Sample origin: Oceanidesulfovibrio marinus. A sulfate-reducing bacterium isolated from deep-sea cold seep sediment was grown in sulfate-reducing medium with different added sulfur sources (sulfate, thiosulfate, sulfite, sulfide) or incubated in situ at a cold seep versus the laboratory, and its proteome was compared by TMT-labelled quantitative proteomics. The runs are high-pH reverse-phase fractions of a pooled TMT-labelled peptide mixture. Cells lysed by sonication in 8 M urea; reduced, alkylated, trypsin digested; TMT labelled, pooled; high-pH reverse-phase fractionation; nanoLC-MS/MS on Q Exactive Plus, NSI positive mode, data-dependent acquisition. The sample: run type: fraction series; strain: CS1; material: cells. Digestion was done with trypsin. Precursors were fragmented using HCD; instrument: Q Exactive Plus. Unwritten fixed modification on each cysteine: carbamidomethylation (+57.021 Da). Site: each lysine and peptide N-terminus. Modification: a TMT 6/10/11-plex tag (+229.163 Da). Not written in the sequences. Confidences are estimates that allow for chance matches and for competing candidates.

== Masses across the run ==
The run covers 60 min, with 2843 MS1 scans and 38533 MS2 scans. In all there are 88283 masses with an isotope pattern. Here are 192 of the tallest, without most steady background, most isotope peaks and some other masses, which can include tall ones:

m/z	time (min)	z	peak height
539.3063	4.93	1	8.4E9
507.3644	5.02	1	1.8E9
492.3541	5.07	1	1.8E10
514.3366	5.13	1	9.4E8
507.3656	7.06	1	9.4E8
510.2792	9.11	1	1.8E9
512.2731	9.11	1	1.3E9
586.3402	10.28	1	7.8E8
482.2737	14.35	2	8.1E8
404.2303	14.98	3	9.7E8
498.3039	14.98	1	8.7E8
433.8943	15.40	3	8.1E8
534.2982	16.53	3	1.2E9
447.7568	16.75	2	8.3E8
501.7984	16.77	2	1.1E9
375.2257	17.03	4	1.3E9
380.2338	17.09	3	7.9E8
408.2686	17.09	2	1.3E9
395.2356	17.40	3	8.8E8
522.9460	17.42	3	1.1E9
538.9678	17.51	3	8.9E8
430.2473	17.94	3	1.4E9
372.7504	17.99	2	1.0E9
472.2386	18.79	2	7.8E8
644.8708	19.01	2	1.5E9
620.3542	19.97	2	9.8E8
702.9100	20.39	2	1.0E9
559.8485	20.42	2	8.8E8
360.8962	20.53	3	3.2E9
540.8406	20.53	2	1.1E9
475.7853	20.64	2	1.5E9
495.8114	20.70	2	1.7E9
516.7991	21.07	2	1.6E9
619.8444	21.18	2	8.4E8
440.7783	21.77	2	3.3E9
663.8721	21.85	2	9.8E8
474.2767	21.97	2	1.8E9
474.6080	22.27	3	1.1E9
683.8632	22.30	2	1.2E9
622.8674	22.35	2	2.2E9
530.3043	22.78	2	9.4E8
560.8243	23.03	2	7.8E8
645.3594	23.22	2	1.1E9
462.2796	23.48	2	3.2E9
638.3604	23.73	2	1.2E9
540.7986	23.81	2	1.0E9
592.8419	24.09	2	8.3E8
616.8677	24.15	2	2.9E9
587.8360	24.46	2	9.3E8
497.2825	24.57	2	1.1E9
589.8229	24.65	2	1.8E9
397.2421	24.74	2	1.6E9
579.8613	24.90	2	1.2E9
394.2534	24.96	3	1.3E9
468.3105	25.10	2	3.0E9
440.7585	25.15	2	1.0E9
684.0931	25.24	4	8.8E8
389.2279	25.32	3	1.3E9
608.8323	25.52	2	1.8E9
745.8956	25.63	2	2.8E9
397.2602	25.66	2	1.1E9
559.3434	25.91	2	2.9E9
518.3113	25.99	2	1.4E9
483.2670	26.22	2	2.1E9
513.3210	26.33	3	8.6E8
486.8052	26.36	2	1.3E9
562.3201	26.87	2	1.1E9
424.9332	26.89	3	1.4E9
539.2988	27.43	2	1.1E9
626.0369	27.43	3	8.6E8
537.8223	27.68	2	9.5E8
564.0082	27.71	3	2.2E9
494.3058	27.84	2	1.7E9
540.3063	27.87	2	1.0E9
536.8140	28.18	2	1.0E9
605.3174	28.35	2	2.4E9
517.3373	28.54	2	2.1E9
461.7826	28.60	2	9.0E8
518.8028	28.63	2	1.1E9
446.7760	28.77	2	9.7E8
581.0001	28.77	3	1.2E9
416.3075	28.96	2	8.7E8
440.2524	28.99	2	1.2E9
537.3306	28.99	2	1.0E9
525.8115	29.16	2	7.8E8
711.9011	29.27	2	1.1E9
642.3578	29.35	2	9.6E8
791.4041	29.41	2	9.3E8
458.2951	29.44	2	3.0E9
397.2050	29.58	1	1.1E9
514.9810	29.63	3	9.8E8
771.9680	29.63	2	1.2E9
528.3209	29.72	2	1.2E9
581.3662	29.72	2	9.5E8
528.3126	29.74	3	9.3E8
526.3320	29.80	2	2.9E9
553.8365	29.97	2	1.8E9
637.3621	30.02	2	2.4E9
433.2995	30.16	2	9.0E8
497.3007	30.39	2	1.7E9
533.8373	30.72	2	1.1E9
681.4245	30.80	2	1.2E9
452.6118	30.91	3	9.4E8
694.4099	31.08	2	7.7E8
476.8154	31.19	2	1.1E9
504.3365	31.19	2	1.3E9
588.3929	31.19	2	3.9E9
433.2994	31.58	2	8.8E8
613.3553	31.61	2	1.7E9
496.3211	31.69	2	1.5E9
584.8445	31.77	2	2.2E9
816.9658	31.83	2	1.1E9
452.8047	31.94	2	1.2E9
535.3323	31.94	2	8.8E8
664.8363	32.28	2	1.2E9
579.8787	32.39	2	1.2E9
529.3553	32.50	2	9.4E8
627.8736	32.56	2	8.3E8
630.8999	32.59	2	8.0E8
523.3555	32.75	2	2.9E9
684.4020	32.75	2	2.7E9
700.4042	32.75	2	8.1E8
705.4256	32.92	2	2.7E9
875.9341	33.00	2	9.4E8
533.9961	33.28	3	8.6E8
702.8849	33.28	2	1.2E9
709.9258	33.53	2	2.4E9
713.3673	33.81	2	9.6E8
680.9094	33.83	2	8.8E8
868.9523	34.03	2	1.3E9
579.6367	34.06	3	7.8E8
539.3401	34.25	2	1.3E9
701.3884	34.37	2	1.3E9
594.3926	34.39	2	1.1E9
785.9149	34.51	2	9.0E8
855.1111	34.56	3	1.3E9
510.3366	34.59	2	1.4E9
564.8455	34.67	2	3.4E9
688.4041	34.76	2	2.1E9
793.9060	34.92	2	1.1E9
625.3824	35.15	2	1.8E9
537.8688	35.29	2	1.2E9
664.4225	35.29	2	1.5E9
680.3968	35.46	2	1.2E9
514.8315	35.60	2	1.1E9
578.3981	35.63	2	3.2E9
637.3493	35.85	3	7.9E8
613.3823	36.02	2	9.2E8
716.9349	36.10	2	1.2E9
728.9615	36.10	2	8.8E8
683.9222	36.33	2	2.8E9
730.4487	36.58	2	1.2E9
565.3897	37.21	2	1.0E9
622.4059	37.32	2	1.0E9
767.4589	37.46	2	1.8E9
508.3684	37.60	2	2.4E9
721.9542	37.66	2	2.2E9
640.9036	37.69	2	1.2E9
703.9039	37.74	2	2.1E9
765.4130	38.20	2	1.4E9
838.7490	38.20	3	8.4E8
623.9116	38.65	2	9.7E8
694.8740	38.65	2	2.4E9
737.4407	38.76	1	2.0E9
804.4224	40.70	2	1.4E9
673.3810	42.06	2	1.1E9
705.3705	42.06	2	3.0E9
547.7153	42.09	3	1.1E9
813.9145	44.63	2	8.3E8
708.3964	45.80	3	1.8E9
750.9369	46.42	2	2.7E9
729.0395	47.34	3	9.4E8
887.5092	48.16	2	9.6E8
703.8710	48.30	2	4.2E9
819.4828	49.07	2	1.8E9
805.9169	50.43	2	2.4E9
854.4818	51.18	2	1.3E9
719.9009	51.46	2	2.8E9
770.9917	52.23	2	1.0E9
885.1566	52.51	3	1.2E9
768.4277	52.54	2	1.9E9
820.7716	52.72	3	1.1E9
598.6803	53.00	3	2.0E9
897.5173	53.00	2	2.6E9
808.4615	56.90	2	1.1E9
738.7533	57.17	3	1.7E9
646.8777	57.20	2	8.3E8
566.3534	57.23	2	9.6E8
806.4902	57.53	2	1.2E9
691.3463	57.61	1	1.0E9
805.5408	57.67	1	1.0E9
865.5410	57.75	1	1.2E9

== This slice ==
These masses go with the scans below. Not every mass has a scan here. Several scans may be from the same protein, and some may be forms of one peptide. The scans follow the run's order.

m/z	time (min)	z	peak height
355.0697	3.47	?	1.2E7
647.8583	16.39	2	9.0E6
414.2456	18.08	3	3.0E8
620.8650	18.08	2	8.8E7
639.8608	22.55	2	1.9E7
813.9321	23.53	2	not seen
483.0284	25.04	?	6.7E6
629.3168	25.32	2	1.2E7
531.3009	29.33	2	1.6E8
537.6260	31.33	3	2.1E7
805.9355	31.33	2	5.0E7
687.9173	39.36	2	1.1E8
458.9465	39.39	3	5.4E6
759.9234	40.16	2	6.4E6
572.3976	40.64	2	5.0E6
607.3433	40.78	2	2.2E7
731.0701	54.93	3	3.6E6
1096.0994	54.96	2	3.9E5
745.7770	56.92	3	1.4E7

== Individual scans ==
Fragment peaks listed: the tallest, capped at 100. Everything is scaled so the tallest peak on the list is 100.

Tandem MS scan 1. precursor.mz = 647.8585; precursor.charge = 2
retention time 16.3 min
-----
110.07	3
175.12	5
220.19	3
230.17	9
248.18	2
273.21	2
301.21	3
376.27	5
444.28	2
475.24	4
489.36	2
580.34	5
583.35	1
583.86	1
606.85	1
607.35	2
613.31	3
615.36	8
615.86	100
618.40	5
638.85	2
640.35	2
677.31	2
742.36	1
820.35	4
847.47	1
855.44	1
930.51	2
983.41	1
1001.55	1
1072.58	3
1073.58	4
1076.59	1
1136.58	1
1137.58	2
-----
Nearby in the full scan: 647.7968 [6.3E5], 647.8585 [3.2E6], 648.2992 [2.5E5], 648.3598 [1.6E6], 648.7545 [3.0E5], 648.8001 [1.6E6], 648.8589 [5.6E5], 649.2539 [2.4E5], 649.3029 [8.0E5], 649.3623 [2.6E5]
What each peak is:
y1+ +K	376.27
y2+ +I	489.36
y3+ +E	618.40
y5+ +ND	847.47
b1+ +A	301.21
b4+ +M[Oxidation]ND	677.31
y6-CH4SO+	930.51
b4-CH4SO+	613.31
b5-CH4SO+	742.36
b6-CH4SO+	855.44
a1+	273.21
p-CH4SO++	615.86
p-H2O++	638.85
whole tag	230.17
Assignment: AM[Oxidation]NDEIK (90%)

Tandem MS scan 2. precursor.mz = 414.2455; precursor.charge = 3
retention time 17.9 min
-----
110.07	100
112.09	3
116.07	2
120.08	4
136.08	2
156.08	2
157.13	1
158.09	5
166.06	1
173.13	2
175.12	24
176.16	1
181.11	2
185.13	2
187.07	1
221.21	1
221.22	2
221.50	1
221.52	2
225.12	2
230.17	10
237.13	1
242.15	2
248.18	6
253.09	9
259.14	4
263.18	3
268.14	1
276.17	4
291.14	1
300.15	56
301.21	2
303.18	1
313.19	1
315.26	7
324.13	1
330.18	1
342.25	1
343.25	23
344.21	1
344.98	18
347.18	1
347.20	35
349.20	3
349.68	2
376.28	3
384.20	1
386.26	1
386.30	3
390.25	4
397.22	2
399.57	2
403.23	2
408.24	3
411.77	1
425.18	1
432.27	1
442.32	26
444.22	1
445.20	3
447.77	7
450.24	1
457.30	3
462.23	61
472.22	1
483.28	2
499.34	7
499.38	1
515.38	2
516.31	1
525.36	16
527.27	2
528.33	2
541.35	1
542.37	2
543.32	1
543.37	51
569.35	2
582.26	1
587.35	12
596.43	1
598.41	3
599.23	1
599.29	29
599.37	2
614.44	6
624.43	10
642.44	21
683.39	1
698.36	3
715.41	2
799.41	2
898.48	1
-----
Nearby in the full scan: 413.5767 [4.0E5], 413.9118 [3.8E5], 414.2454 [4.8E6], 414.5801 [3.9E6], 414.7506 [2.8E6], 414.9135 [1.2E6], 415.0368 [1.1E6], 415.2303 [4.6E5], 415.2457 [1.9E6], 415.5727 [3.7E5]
What each peak is:
y1+ +R	175.12
y2+ +T	276.17
y3+ +A	347.20
y4+ +D	462.23
y5+ +H	599.29
y5++	300.15
y6+ +V	698.36
y6++	349.68
y7+ +T	799.41
y8+ +V	898.48
b1+ +L	343.25
b2+ +V	442.32
b3+ +T	543.37
b4+ +V	642.44
b5++ +H	390.25
b6++ +D	447.77
b7++ +A	483.28
y1-NH3+	158.09
y2-NH3+	259.14
y3-NH3+	330.18
y4-H2O+	444.22
y4-NH3+	445.20
y5-NH3+	582.26
y5-H2O++	291.14
b3-H2O+	525.36
b4-H2O+	624.43
a1+	315.26
a3+	515.38
a4+	614.44
p-H2O+++	408.24
int DA	187.07
int VH	237.13
int HD	253.09
int HDA	324.13
int HDAT	425.18
imm H	110.07
imm R-NH3	112.09
whole tag	230.17
Assignment: LVTVHDATR (99%)

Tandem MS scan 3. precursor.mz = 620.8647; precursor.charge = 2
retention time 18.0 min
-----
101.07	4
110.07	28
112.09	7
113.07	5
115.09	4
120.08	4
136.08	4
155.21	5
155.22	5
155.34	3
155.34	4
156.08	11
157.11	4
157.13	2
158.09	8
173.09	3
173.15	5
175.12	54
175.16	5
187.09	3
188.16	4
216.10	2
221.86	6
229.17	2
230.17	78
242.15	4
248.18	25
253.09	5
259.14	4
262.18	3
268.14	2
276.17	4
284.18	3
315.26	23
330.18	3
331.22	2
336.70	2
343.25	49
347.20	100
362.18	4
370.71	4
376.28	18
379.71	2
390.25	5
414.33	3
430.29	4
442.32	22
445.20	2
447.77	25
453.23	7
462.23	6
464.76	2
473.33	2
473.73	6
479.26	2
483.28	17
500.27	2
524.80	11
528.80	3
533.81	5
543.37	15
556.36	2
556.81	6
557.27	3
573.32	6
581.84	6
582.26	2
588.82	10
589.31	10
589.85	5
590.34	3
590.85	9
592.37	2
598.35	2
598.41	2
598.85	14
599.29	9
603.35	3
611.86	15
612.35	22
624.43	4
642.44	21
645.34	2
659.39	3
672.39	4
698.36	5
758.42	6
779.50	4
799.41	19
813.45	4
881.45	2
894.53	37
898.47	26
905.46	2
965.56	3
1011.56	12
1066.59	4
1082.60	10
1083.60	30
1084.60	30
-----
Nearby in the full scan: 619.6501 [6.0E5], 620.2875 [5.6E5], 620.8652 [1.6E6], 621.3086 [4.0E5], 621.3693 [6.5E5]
The same neutral mass as scan 2, at another charge and at about the same time. The peaks in common include scan 2's y1+, y2+, y3+, y4+, y5+, y6+, y7+ and y8+.
What each peak is:
y1+ +R	175.12
y2+ +T	276.17
y3+ +A	347.20
y4+ +D	462.23
y5+ +H	599.29
y6+ +V	698.36
y7+ +T	799.41
y8+ +V	898.47
b1+ +L	343.25
b2+ +V	442.32
b3+ +T	543.37
b4+ +V	642.44
b5+ +H	779.50
b5++	390.25
b6+ +D	894.53
b6++	447.77
b7+ +A	965.56
b7++	483.28
b8++ +T	533.81
y1-H2O+	157.11
y1-NH3+	158.09
y2-NH3+	259.14
y3-NH3+	330.18
y4-NH3+	445.20
y5-NH3+	582.26
y8-NH3+	881.45
b4-H2O+	624.43
b8-H2O++	524.80
a1+	315.26
a2+	414.33
p-H2O++	611.86
p-NH3++	612.35
int AT	173.09
int HD	253.09
imm H	110.07
imm R-NH3	112.09
whole tag	230.17
Assignment: LVTVHDATR (99%)

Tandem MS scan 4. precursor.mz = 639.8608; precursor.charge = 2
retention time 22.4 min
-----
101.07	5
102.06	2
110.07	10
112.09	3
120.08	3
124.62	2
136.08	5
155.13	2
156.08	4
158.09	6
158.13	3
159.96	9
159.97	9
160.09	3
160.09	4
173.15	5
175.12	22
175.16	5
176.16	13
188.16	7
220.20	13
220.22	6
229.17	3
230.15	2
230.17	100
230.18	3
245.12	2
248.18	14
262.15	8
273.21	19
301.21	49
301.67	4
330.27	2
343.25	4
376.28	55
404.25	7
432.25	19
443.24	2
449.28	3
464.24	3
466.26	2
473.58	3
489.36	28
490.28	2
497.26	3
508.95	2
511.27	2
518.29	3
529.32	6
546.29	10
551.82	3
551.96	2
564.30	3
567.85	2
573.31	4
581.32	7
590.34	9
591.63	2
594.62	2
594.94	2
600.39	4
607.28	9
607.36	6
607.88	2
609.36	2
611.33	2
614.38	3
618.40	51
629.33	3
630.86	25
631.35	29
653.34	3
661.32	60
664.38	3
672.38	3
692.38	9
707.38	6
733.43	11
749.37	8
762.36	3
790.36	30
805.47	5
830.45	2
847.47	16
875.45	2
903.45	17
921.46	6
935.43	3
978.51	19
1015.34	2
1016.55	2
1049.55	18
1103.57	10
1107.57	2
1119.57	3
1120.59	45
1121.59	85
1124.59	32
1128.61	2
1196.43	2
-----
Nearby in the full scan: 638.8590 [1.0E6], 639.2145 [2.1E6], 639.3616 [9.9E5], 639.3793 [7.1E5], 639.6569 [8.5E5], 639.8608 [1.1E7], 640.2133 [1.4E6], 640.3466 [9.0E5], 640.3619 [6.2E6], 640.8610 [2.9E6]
Against scan 1, this peptide measures about 16.00 Da lighter. The peaks in common include that scan's b1+, y1+, y2+, y3+ and y5+. Shifted by that mass: scan 1's b4+ to 661.32.
What each peak is:
y1+ +K	376.28
y2+ +I	489.36
y3+ +E	618.40
y4+ +D	733.43
y5+ +N	847.47
y6+ +M	978.51
b1+ +A	301.21
b2+ +M	432.25
b3+ +N	546.29
b4+ +D	661.32
b5+ +E	790.36
b6+ +I	903.45
y3-H2O+	600.39
y5-NH3+	830.45
a1+	273.21
a2+	404.25
a3+	518.29
a5+	762.36
a6+	875.45
p-H2O++	630.86
p-NH3++	631.35
imm E	102.06
whole tag	230.17
Assignment: AMNDEIK (99%)

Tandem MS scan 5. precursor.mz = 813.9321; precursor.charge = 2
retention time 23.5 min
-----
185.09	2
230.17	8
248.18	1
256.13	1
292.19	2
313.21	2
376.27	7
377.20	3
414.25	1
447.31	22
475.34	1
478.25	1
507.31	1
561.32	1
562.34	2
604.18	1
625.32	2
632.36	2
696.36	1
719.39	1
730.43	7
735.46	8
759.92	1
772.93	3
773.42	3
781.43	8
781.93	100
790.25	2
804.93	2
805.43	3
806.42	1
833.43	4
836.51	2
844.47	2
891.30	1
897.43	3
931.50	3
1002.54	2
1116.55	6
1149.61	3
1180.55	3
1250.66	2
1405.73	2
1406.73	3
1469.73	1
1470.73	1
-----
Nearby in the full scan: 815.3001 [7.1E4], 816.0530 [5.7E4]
What each peak is:
y1+ +K	376.27
y2+ +A	447.31
y3+ +D	562.34
y5+ +PA	730.43
y6+ +N	844.47
y7+ +S	931.50
y8+ +A	1002.54
y9+ +F	1149.61
y10+ +T	1250.66
b1+ +M[Oxidation]	377.20
b2+ +T	478.25
b3+ +F	625.32
b4+ +A	696.36
b6+ +SN	897.43
b9+ +PAD	1180.55
b2-CH4SO+	414.25
b3-CH4SO+	561.32
b4-CH4SO+	632.36
b5-CH4SO+	719.39
b6-CH4SO+	833.43
b9-CH4SO+	1116.55
p-CH4SO++	781.93
p-H2O++	804.93
whole tag	230.17
p-H2O++ 13C	805.43
Assignment: M[Oxidation]TFASNPADAK (99%)

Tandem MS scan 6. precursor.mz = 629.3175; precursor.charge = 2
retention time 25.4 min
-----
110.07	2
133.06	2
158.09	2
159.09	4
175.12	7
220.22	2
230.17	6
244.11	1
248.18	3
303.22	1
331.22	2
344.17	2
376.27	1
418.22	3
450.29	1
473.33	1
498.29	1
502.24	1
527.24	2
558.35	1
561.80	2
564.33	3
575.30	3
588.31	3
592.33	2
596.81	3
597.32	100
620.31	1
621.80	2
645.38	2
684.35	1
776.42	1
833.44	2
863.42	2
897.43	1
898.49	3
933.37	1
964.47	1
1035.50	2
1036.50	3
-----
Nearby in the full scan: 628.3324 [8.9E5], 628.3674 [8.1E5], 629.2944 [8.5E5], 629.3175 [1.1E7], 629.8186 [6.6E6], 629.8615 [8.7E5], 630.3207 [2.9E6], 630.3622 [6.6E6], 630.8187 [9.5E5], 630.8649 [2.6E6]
What each peak is:
y1+ +R	175.12
y3+ +GW	418.22
b1+ +T	331.22
b3+ +FN	592.33
b6+ +M[Oxidation]TG	897.43
y1-NH3+	158.09
y2-NH3+	344.17
y4-NH3+	502.24
y7-CH4SO+	863.42
b3-NH3+	575.30
b5-CH4SO+	776.42
b6-CH4SO+	833.44
a1+	303.22
a2+	450.29
a3+	564.33
p-CH4SO++	597.32
p-H2O++	620.31
imm W	159.09
whole tag	230.17
Assignment: TFNM[Oxidation]TGWR (99%)

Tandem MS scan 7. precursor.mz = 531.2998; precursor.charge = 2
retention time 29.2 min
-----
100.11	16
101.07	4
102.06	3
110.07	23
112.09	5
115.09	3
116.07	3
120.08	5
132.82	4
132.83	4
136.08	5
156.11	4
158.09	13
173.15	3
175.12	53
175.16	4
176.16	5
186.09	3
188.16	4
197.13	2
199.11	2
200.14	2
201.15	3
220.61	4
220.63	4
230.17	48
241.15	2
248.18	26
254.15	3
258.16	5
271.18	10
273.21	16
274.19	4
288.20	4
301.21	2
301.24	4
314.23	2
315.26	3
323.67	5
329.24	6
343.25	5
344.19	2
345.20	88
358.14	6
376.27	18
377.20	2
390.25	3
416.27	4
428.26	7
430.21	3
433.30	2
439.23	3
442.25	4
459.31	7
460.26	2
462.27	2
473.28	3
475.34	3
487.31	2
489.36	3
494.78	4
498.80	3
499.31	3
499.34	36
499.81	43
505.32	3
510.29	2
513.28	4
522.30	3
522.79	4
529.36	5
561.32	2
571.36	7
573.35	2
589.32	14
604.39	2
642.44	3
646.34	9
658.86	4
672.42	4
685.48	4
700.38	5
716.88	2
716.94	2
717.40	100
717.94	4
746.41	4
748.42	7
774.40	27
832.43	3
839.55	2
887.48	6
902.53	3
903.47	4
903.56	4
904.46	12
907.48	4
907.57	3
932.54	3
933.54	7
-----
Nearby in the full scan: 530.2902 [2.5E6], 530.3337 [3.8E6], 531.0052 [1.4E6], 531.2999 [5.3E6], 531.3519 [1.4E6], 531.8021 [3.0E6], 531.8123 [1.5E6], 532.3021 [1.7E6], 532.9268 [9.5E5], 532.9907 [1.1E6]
What each peak is:
y1+ +R	175.12
y2+ +I	288.20
y4+ +GQ	473.28
y6+ +PF	717.40
b1+ +D	345.20
b2+ +P	442.25
b3+ +F	589.32
b4+ +G	646.34
b5+ +Q	774.40
b6+ +I	887.48
y1-NH3+	158.09
y2-NH3+	271.18
y6-NH3+	700.38
a3+	561.32
a5+	746.41
p-H2O++	522.30
p-NH3++	522.79
int GQ	186.09
int PFGQ	430.21
imm Q	101.07
imm R-NH3	112.09
imm F	120.08
whole tag	230.17
Assignment: DPFGQIR (99%)

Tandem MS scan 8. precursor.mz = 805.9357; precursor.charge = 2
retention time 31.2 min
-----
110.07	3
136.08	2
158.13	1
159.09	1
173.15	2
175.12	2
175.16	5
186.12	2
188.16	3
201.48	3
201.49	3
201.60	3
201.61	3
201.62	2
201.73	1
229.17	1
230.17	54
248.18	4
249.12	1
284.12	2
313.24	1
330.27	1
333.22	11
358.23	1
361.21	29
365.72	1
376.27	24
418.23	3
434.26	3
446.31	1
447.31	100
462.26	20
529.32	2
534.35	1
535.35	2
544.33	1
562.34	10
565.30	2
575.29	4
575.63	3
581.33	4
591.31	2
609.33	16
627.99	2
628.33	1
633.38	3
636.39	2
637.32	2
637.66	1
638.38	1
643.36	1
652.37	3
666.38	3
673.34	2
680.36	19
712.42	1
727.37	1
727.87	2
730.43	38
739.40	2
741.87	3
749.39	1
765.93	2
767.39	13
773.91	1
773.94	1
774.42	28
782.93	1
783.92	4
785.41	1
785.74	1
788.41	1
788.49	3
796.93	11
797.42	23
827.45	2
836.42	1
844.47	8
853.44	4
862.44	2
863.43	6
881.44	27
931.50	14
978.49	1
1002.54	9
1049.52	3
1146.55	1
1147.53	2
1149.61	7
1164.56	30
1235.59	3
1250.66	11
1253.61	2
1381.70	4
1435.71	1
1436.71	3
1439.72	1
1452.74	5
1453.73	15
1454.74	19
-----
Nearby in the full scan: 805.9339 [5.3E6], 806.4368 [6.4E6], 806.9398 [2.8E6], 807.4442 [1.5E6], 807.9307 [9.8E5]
Compared with scan 5, this peptide measures about 15.99 Da lighter. Shared peaks include scan 5's y2+, y3+, y5+, y6+, y7+, y8+, y9+ and y10+. Shifted by that mass: that scan's b1+ to 361.21, b2+ to 462.26, b3+ to 609.33, b4+ to 680.36, b6+ to 881.44.
What each peak is:
y1+ +K	376.27
y2+ +A	447.31
y3+ +D	562.34
y4+ +A	633.38
y5+ +P	730.43
y5++	365.72
y6+ +N	844.47
y7+ +S	931.50
y8+ +A	1002.54
y9+ +F	1149.61
y10+ +T	1250.66
b1+ +M	361.21
b2+ +T	462.26
b3+ +F	609.33
b4+ +A	680.36
b5+ +S	767.39
b6+ +N	881.44
b7+ +P	978.49
b8+ +A	1049.52
b9+ +D	1164.56
b10+ +A	1235.59
y3-H2O+	544.33
y5-H2O+	712.42
y6-NH3+	827.45
b3-H2O+	591.31
b5-H2O+	749.39
b6-H2O+	863.43
b9-H2O+	1146.55
b9-NH3+	1147.53
a1+	333.22
a2+	434.26
a3+	581.33
a4+	652.37
a5+	739.40
a6+	853.44
p-H2O++	796.93
p-NH3++	797.42
int TF	249.12
int PAD	284.12
whole tag	230.17
Assignment: MTFASNPADAK (99%)

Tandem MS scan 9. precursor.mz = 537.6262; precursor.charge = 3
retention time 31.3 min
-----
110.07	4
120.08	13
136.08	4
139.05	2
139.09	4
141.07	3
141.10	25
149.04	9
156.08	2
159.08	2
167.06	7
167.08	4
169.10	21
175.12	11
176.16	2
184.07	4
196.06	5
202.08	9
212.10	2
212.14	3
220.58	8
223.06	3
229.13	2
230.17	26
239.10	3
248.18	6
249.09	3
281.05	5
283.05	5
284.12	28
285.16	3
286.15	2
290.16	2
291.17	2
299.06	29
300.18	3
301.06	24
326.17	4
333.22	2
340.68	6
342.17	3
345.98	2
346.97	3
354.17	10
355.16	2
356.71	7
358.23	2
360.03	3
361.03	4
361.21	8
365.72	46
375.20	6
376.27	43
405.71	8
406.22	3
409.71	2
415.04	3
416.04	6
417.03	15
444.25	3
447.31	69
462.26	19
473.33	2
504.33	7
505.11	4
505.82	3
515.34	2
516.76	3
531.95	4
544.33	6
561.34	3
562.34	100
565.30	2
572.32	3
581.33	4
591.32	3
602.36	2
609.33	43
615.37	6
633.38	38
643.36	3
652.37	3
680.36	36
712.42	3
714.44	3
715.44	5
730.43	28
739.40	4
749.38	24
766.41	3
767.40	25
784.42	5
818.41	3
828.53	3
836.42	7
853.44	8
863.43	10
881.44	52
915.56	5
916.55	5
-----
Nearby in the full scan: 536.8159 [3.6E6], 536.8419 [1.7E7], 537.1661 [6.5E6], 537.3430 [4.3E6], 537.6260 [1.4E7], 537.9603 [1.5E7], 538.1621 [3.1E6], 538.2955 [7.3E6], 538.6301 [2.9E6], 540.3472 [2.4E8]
The same neutral mass as scan 8, in a different charge state and at about the same time. Shared peaks include that scan's b5+, b6+, y1+, y2+, y3+, y4+, y5+ and y5++.
What each peak is:
y1+ +K	376.27
y2+ +A	447.31
y3+ +D	562.34
y4+ +A	633.38
y5+ +P	730.43
y5++	365.72
b1+ +M	361.21
b2+ +T	462.26
b3+ +F	609.33
b4+ +A	680.36
b5+ +S	767.40
b6+ +N	881.44
y3-H2O+	544.33
y4-H2O+	615.37
y5-H2O+	712.42
y5-H2O++	356.71
b2-H2O+	444.25
b3-H2O+	591.32
b5-H2O+	749.38
b6-H2O+	863.43
a1+	333.22
a3+	581.33
a4+	652.37
a5+	739.40
a6+	853.44
p-NH3+++	531.95
int AS-H2O	141.07
int PA-CO	141.10
int AS	159.08
int PA	169.10
int SN-H2O	184.07
int SN	202.08
int NP	212.10
int PAD	284.12
int PADA	355.16
imm F	120.08
whole tag	230.17
Assignment: MTFASNPADAK (99%)

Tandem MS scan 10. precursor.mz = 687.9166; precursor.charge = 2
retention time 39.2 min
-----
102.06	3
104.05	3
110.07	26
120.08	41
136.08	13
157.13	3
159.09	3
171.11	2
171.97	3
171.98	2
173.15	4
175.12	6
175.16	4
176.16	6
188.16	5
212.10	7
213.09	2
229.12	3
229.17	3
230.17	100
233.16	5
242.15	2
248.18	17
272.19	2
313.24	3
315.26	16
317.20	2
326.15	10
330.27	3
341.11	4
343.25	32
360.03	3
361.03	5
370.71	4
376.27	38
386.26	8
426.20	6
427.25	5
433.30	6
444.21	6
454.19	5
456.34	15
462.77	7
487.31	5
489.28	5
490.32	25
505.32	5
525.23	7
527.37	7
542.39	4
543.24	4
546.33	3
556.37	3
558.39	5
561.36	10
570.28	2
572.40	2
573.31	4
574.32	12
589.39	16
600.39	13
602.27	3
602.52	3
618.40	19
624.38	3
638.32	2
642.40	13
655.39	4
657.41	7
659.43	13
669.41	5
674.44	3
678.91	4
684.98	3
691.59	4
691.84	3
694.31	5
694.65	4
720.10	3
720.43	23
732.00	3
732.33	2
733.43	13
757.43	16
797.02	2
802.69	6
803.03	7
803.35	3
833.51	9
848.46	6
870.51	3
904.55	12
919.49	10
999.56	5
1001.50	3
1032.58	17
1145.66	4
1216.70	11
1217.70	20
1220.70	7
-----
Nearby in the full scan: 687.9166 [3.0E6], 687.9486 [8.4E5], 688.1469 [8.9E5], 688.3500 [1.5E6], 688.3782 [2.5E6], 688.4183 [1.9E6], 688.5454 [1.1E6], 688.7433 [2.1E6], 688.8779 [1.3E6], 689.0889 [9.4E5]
What each peak is:
y1+ +K	376.27
y2+ +E	505.32
y3+ +L	618.40
y4+ +D	733.43
y5+ +D	848.46
y6+ +A	919.49
y7+ +L	1032.58
b1+ +I	343.25
b2+ +L	456.34
b3+ +A	527.37
b4+ +D	642.40
b5+ +D	757.43
b6+ +L	870.51
b7+ +E	999.56
y2-H2O+	487.31
y3-H2O+	600.39
a1+	315.26
p-H2O++	678.91
imm E	102.06
whole tag	230.17
Assignment: ILADDLEK (99%)

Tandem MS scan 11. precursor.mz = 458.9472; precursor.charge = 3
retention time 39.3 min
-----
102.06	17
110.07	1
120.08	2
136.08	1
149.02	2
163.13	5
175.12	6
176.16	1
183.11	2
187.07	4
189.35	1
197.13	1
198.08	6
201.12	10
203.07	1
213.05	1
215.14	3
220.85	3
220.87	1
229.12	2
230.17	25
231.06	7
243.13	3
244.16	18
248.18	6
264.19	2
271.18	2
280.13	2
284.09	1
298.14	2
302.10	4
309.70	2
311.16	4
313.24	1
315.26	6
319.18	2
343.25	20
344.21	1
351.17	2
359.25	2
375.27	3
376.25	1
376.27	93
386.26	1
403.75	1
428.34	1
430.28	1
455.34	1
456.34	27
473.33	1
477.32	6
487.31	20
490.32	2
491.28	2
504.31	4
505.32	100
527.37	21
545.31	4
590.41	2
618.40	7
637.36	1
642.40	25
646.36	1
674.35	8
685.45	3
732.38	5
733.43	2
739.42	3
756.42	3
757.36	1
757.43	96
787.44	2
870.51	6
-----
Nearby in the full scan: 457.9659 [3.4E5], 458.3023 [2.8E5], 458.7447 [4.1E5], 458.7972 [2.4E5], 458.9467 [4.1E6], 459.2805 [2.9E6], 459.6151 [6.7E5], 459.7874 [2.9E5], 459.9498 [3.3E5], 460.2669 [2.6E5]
The same neutral mass as scan 10, in a different charge state and at about the same time. The peaks in common include that scan's b3+, b4+, b5+, b6+, y1+, y2+, y3+ and y4+.
What each peak is:
y1+ +K	376.27
y2+ +E	505.32
y3+ +L	618.40
y3++	309.70
y4+ +D	733.43
b1+ +I	343.25
b2+ +L	456.34
b3+ +A	527.37
b4+ +D	642.40
b5+ +D	757.43
b6+ +L	870.51
y1-NH3+	359.25
y2-H2O+	487.31
y2-H2O++	244.16
b5-H2O+	739.42
a1+	315.26
a2+	428.34
int AD	187.07
int DL-CO	201.12
int DD-CO	203.07
int LE-CO	215.14
int DL	229.12
int DD	231.06
int LE	243.13
int ADD	302.10
imm E	102.06
whole tag	230.17
Assignment: ILADDLEK (99%)

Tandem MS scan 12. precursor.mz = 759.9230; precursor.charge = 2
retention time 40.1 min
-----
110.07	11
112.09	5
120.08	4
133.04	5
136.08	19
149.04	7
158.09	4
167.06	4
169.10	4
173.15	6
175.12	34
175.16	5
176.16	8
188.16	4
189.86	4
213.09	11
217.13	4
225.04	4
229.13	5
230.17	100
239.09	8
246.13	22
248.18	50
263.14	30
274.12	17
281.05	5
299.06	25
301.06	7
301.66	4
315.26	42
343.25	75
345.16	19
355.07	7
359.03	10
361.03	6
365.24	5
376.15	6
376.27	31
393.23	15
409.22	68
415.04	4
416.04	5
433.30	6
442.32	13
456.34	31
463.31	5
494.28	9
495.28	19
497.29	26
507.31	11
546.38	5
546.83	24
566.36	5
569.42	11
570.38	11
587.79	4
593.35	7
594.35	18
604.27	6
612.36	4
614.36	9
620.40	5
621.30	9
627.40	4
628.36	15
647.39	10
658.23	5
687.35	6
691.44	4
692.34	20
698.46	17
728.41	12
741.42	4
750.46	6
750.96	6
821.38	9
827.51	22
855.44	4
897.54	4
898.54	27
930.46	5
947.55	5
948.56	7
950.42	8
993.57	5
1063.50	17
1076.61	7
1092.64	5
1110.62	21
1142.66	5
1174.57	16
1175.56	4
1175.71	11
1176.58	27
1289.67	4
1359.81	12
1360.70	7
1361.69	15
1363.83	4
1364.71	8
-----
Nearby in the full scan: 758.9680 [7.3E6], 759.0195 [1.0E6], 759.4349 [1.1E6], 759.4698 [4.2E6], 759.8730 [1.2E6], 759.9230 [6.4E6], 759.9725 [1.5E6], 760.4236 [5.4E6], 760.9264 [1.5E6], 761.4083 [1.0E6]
What each peak is:
y1+ +R	175.12
y3+ +YA	409.22
y5+ +PD	621.30
y6+ +A	692.34
y7+ +E	821.38
y8+ +E	950.42
y9+ +L	1063.50
y10+ +I	1176.58
b1+ +I	343.25
b2+ +I	456.34
b3+ +L	569.42
b4+ +E	698.46
b5+ +E	827.51
b6+ +A	898.54
b8+ +PD	1110.62
y1-NH3+	158.09
y2-NH3+	229.13
y5-NH3+	604.27
a1+	315.26
int PDY	376.15
imm R-NH3	112.09
imm Y	136.08
whole tag	230.17
Assignment: IILEEAPDYAR (99%)
Probably co-isolated: IVQGAQALMK [z=2] - y1+ 376.27, b2+ 442.32, y2+ 507.31, b3+ 570.38, y3+ 620.40, b4+ 627.40, y4+ 691.44, b7+ 897.54, y7+ 947.55

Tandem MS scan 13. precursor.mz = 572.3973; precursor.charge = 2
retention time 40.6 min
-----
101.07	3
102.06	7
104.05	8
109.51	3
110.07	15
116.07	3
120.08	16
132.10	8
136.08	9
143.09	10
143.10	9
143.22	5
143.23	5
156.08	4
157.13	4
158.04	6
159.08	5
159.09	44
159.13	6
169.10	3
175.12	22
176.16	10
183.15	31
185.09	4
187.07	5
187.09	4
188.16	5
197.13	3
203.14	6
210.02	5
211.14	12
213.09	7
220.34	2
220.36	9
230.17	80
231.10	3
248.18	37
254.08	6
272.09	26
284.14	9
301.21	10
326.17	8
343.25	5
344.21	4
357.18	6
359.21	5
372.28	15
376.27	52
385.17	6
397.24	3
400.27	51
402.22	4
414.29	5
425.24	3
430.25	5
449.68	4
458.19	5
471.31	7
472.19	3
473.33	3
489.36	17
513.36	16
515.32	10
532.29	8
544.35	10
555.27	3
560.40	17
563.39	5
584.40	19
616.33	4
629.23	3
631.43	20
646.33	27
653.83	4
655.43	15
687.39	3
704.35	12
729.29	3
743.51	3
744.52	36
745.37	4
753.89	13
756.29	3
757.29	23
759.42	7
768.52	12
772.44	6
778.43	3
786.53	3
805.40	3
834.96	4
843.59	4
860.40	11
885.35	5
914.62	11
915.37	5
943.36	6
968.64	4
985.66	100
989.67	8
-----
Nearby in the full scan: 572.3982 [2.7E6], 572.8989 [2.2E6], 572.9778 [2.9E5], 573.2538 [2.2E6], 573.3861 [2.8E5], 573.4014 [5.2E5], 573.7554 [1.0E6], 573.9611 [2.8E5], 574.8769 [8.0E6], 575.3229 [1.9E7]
What each peak is:
y1+ +K	376.27
y2+ +L	489.36
y3+ +A	560.40
y4+ +A	631.43
y5+ +L	744.52
y6+ +V	843.59
b1+ +A	301.21
b2+ +V	400.27
b3+ +L	513.36
b4+ +A	584.40
b5+ +A	655.43
b6+ +L	768.52
a2+	372.28
p-H2O++	563.39
whole tag	230.17
Assignment: AVLAALK (99%)

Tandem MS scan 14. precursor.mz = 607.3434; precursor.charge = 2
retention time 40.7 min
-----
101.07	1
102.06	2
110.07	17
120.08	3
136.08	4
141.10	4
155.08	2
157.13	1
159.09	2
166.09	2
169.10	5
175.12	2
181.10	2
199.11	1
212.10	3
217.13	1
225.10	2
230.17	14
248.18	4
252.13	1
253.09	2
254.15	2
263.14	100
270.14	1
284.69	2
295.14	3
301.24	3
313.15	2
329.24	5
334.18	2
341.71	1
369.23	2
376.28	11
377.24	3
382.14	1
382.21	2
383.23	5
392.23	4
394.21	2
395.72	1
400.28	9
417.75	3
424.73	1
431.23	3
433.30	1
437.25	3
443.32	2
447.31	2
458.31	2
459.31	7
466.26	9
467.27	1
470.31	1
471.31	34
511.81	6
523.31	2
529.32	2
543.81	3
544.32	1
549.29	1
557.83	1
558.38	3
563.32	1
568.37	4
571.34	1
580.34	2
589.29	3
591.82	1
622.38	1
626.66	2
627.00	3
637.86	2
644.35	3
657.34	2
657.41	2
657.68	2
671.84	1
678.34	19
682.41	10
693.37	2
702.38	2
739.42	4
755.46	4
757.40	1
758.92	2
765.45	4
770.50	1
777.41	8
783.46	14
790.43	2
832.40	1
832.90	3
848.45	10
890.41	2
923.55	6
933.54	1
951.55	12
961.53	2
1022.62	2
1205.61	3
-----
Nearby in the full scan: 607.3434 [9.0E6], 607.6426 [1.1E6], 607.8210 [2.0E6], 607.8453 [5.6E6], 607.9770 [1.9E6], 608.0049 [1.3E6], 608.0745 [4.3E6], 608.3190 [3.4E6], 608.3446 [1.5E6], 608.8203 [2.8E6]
What each peak is:
y1+ +F	166.09
y2+ +P	263.14
y3+ +A	334.18
y4+ +P	431.23
b1+ +V	329.24
b2+ +A	400.28
b3+ +A	471.31
b4+ +P	568.37
b5+ +N	682.41
b6+ +T	783.46
b8+ +PA	951.55
b6-H2O+	765.45
b8-H2O+	933.54
a1+	301.24
a3+	443.32
a6+	755.46
a8+	923.55
int AP-CO	141.10
int AP	169.10
int TP-H2O	181.10
int TP	199.11
int PN	212.10
int TPA-H2O	252.13
int TPA	270.14
int PNT-H2O	295.14
int PNT	313.15
imm F	120.08
whole tag	230.17
Assignment: VAAPNTPAPF (99%)

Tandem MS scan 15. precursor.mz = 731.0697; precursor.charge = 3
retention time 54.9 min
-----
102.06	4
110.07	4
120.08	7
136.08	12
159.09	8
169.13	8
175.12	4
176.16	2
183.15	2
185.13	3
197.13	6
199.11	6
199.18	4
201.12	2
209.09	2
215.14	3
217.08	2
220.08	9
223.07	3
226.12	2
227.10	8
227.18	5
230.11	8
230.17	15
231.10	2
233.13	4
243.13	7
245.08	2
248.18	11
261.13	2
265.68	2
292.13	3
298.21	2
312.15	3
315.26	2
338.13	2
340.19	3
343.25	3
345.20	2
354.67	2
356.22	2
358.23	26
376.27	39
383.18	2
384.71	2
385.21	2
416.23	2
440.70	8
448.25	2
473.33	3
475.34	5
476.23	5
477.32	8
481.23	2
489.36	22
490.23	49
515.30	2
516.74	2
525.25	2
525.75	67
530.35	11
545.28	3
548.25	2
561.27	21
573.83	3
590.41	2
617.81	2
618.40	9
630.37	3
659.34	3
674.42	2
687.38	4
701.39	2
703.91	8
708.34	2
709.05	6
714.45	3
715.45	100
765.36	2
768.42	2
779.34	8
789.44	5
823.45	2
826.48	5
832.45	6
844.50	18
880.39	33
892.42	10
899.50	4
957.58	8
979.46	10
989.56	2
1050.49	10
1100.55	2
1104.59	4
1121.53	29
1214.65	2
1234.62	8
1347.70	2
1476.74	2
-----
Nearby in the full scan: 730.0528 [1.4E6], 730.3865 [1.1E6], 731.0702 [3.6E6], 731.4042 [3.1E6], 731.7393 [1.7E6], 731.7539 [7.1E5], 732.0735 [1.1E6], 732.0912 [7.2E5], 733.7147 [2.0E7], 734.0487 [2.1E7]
What each peak is:
y1+ +K	376.27
y2+ +L	489.36
y3+ +E	618.40
y4+ +P	715.45
y4++	358.23
y5+ +E	844.50
y6+ +L	957.58
b2+ +AD	416.23
b3+ +E	545.28
b4+ +Y	708.34
b5+ +G	765.36
b6+ +D	880.39
b7+ +V	979.46
b8+ +A	1050.49
b9+ +A	1121.53
b10+ +L	1234.62
b11+ +L	1347.70
b12+ +E	1476.74
y5-H2O+	826.48
int AL	185.13
int EP-CO	199.11
int LL-CO	199.18
int EP-H2O	209.09
int LE-CO	215.14
int DE-CO	217.08
int EP	227.10
int LL	227.18
int LE	243.13
int DE	245.08
int ALL	298.21
int LEP	340.19
int LLE	356.22
imm E	102.06
imm Y	136.08
whole tag	230.17
Assignment: ADEYGDVAALLEPELK (99%)
Probably co-isolated: DGFDDLPVDTVDIISVSR [z=3] - y1+ 175.12, y4+ 448.25, b5+ 779.34, y7+ 789.44, b6+ 892.42, y9+ 989.56, y10+ 1104.59

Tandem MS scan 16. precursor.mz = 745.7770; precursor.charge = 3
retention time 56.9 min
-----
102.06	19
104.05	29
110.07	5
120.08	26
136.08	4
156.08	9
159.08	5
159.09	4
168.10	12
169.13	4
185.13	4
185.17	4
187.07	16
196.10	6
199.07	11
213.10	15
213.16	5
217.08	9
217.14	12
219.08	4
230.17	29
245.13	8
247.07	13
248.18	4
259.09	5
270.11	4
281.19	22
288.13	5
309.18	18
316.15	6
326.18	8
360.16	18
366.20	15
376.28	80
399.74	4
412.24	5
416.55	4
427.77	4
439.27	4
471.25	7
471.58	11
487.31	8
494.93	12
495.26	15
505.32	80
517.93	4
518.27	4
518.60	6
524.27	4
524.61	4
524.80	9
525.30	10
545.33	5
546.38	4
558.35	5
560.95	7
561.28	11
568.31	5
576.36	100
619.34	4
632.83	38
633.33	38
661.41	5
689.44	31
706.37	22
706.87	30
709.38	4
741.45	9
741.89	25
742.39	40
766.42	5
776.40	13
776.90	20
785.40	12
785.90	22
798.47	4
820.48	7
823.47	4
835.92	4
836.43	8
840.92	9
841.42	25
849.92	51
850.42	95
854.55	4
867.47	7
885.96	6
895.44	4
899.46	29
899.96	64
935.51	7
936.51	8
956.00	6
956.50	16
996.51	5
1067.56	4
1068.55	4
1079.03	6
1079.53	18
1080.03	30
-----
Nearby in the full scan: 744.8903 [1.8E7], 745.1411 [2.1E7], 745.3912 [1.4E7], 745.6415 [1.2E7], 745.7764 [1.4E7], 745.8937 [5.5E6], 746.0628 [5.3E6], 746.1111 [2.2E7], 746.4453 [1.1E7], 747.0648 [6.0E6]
What each peak is: no ion series assigned
Assignment: unknown

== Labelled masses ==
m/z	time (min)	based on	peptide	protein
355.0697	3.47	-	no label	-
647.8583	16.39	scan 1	AM[Oxidation]NDEIK	bamA
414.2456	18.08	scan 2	LVTVHDATR	Alpha-ketoacid dehydrogenase subunit beta (A0ABX6NJT4)
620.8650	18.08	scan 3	LVTVHDATR	Alpha-ketoacid dehydrogenase subunit beta (A0ABX6NJT4)
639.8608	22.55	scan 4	AMNDEIK	bamA
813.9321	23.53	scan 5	M[Oxidation]TFASNPADAK	Alpha-ketoacid dehydrogenase subunit beta (A0ABX6NJT4)
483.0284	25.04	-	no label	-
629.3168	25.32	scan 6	TFNM[Oxidation]TGWR	Aminotransferase (A0A6P1ZI72)
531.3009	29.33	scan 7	DPFGQIR	bamA
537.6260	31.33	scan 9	MTFASNPADAK	Alpha-ketoacid dehydrogenase subunit beta (A0ABX6NJT4)
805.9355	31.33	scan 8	MTFASNPADAK	Alpha-ketoacid dehydrogenase subunit beta (A0ABX6NJT4)
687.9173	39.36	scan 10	ILADDLEK	bamA
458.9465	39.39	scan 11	ILADDLEK	bamA
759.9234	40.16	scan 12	IILEEAPDYAR	glnD
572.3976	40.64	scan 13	AVLAALK	Aminotransferase (A0A6P1ZI72)
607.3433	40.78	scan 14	VAAPNTPAPF	Alpha-ketoacid dehydrogenase subunit beta (A0ABX6NJT4)
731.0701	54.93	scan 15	ADEYGDVAALLEPELK	glnD
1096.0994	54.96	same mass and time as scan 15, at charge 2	ADEYGDVAALLEPELK	glnD
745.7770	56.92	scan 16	no label	-

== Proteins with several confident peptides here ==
- Scans 1, 4, 7, 10 and 11: 3 peptides of Outer membrane protein assembly factor BamA (bamA, A0A6P1ZCM2). These scans cover residues 197-203, 269-276 and 797-803 of its 892 residues.
- Scans 2, 3, 5, 8, 9 and 14: 3 peptides of Alpha-ketoacid dehydrogenase subunit beta (E8L03_18795, A0ABX6NJT4). These scans cover residues 146-156, 257-265 and 292-301 of its 324 residues.
- Scans 6 and 13: 2 peptides of Aminotransferase (DQK91_06245, A0A6P1ZI72). These scans cover residues 244-251 and 308-314 of its 390 residues.
- Scans 12 and 15: 2 peptides of Bifunctional uridylyltransferase/uridylyl-removing enzyme (glnD, A0ABX6NGX4). These scans cover residues 200-215 and 288-298 of its 899 residues.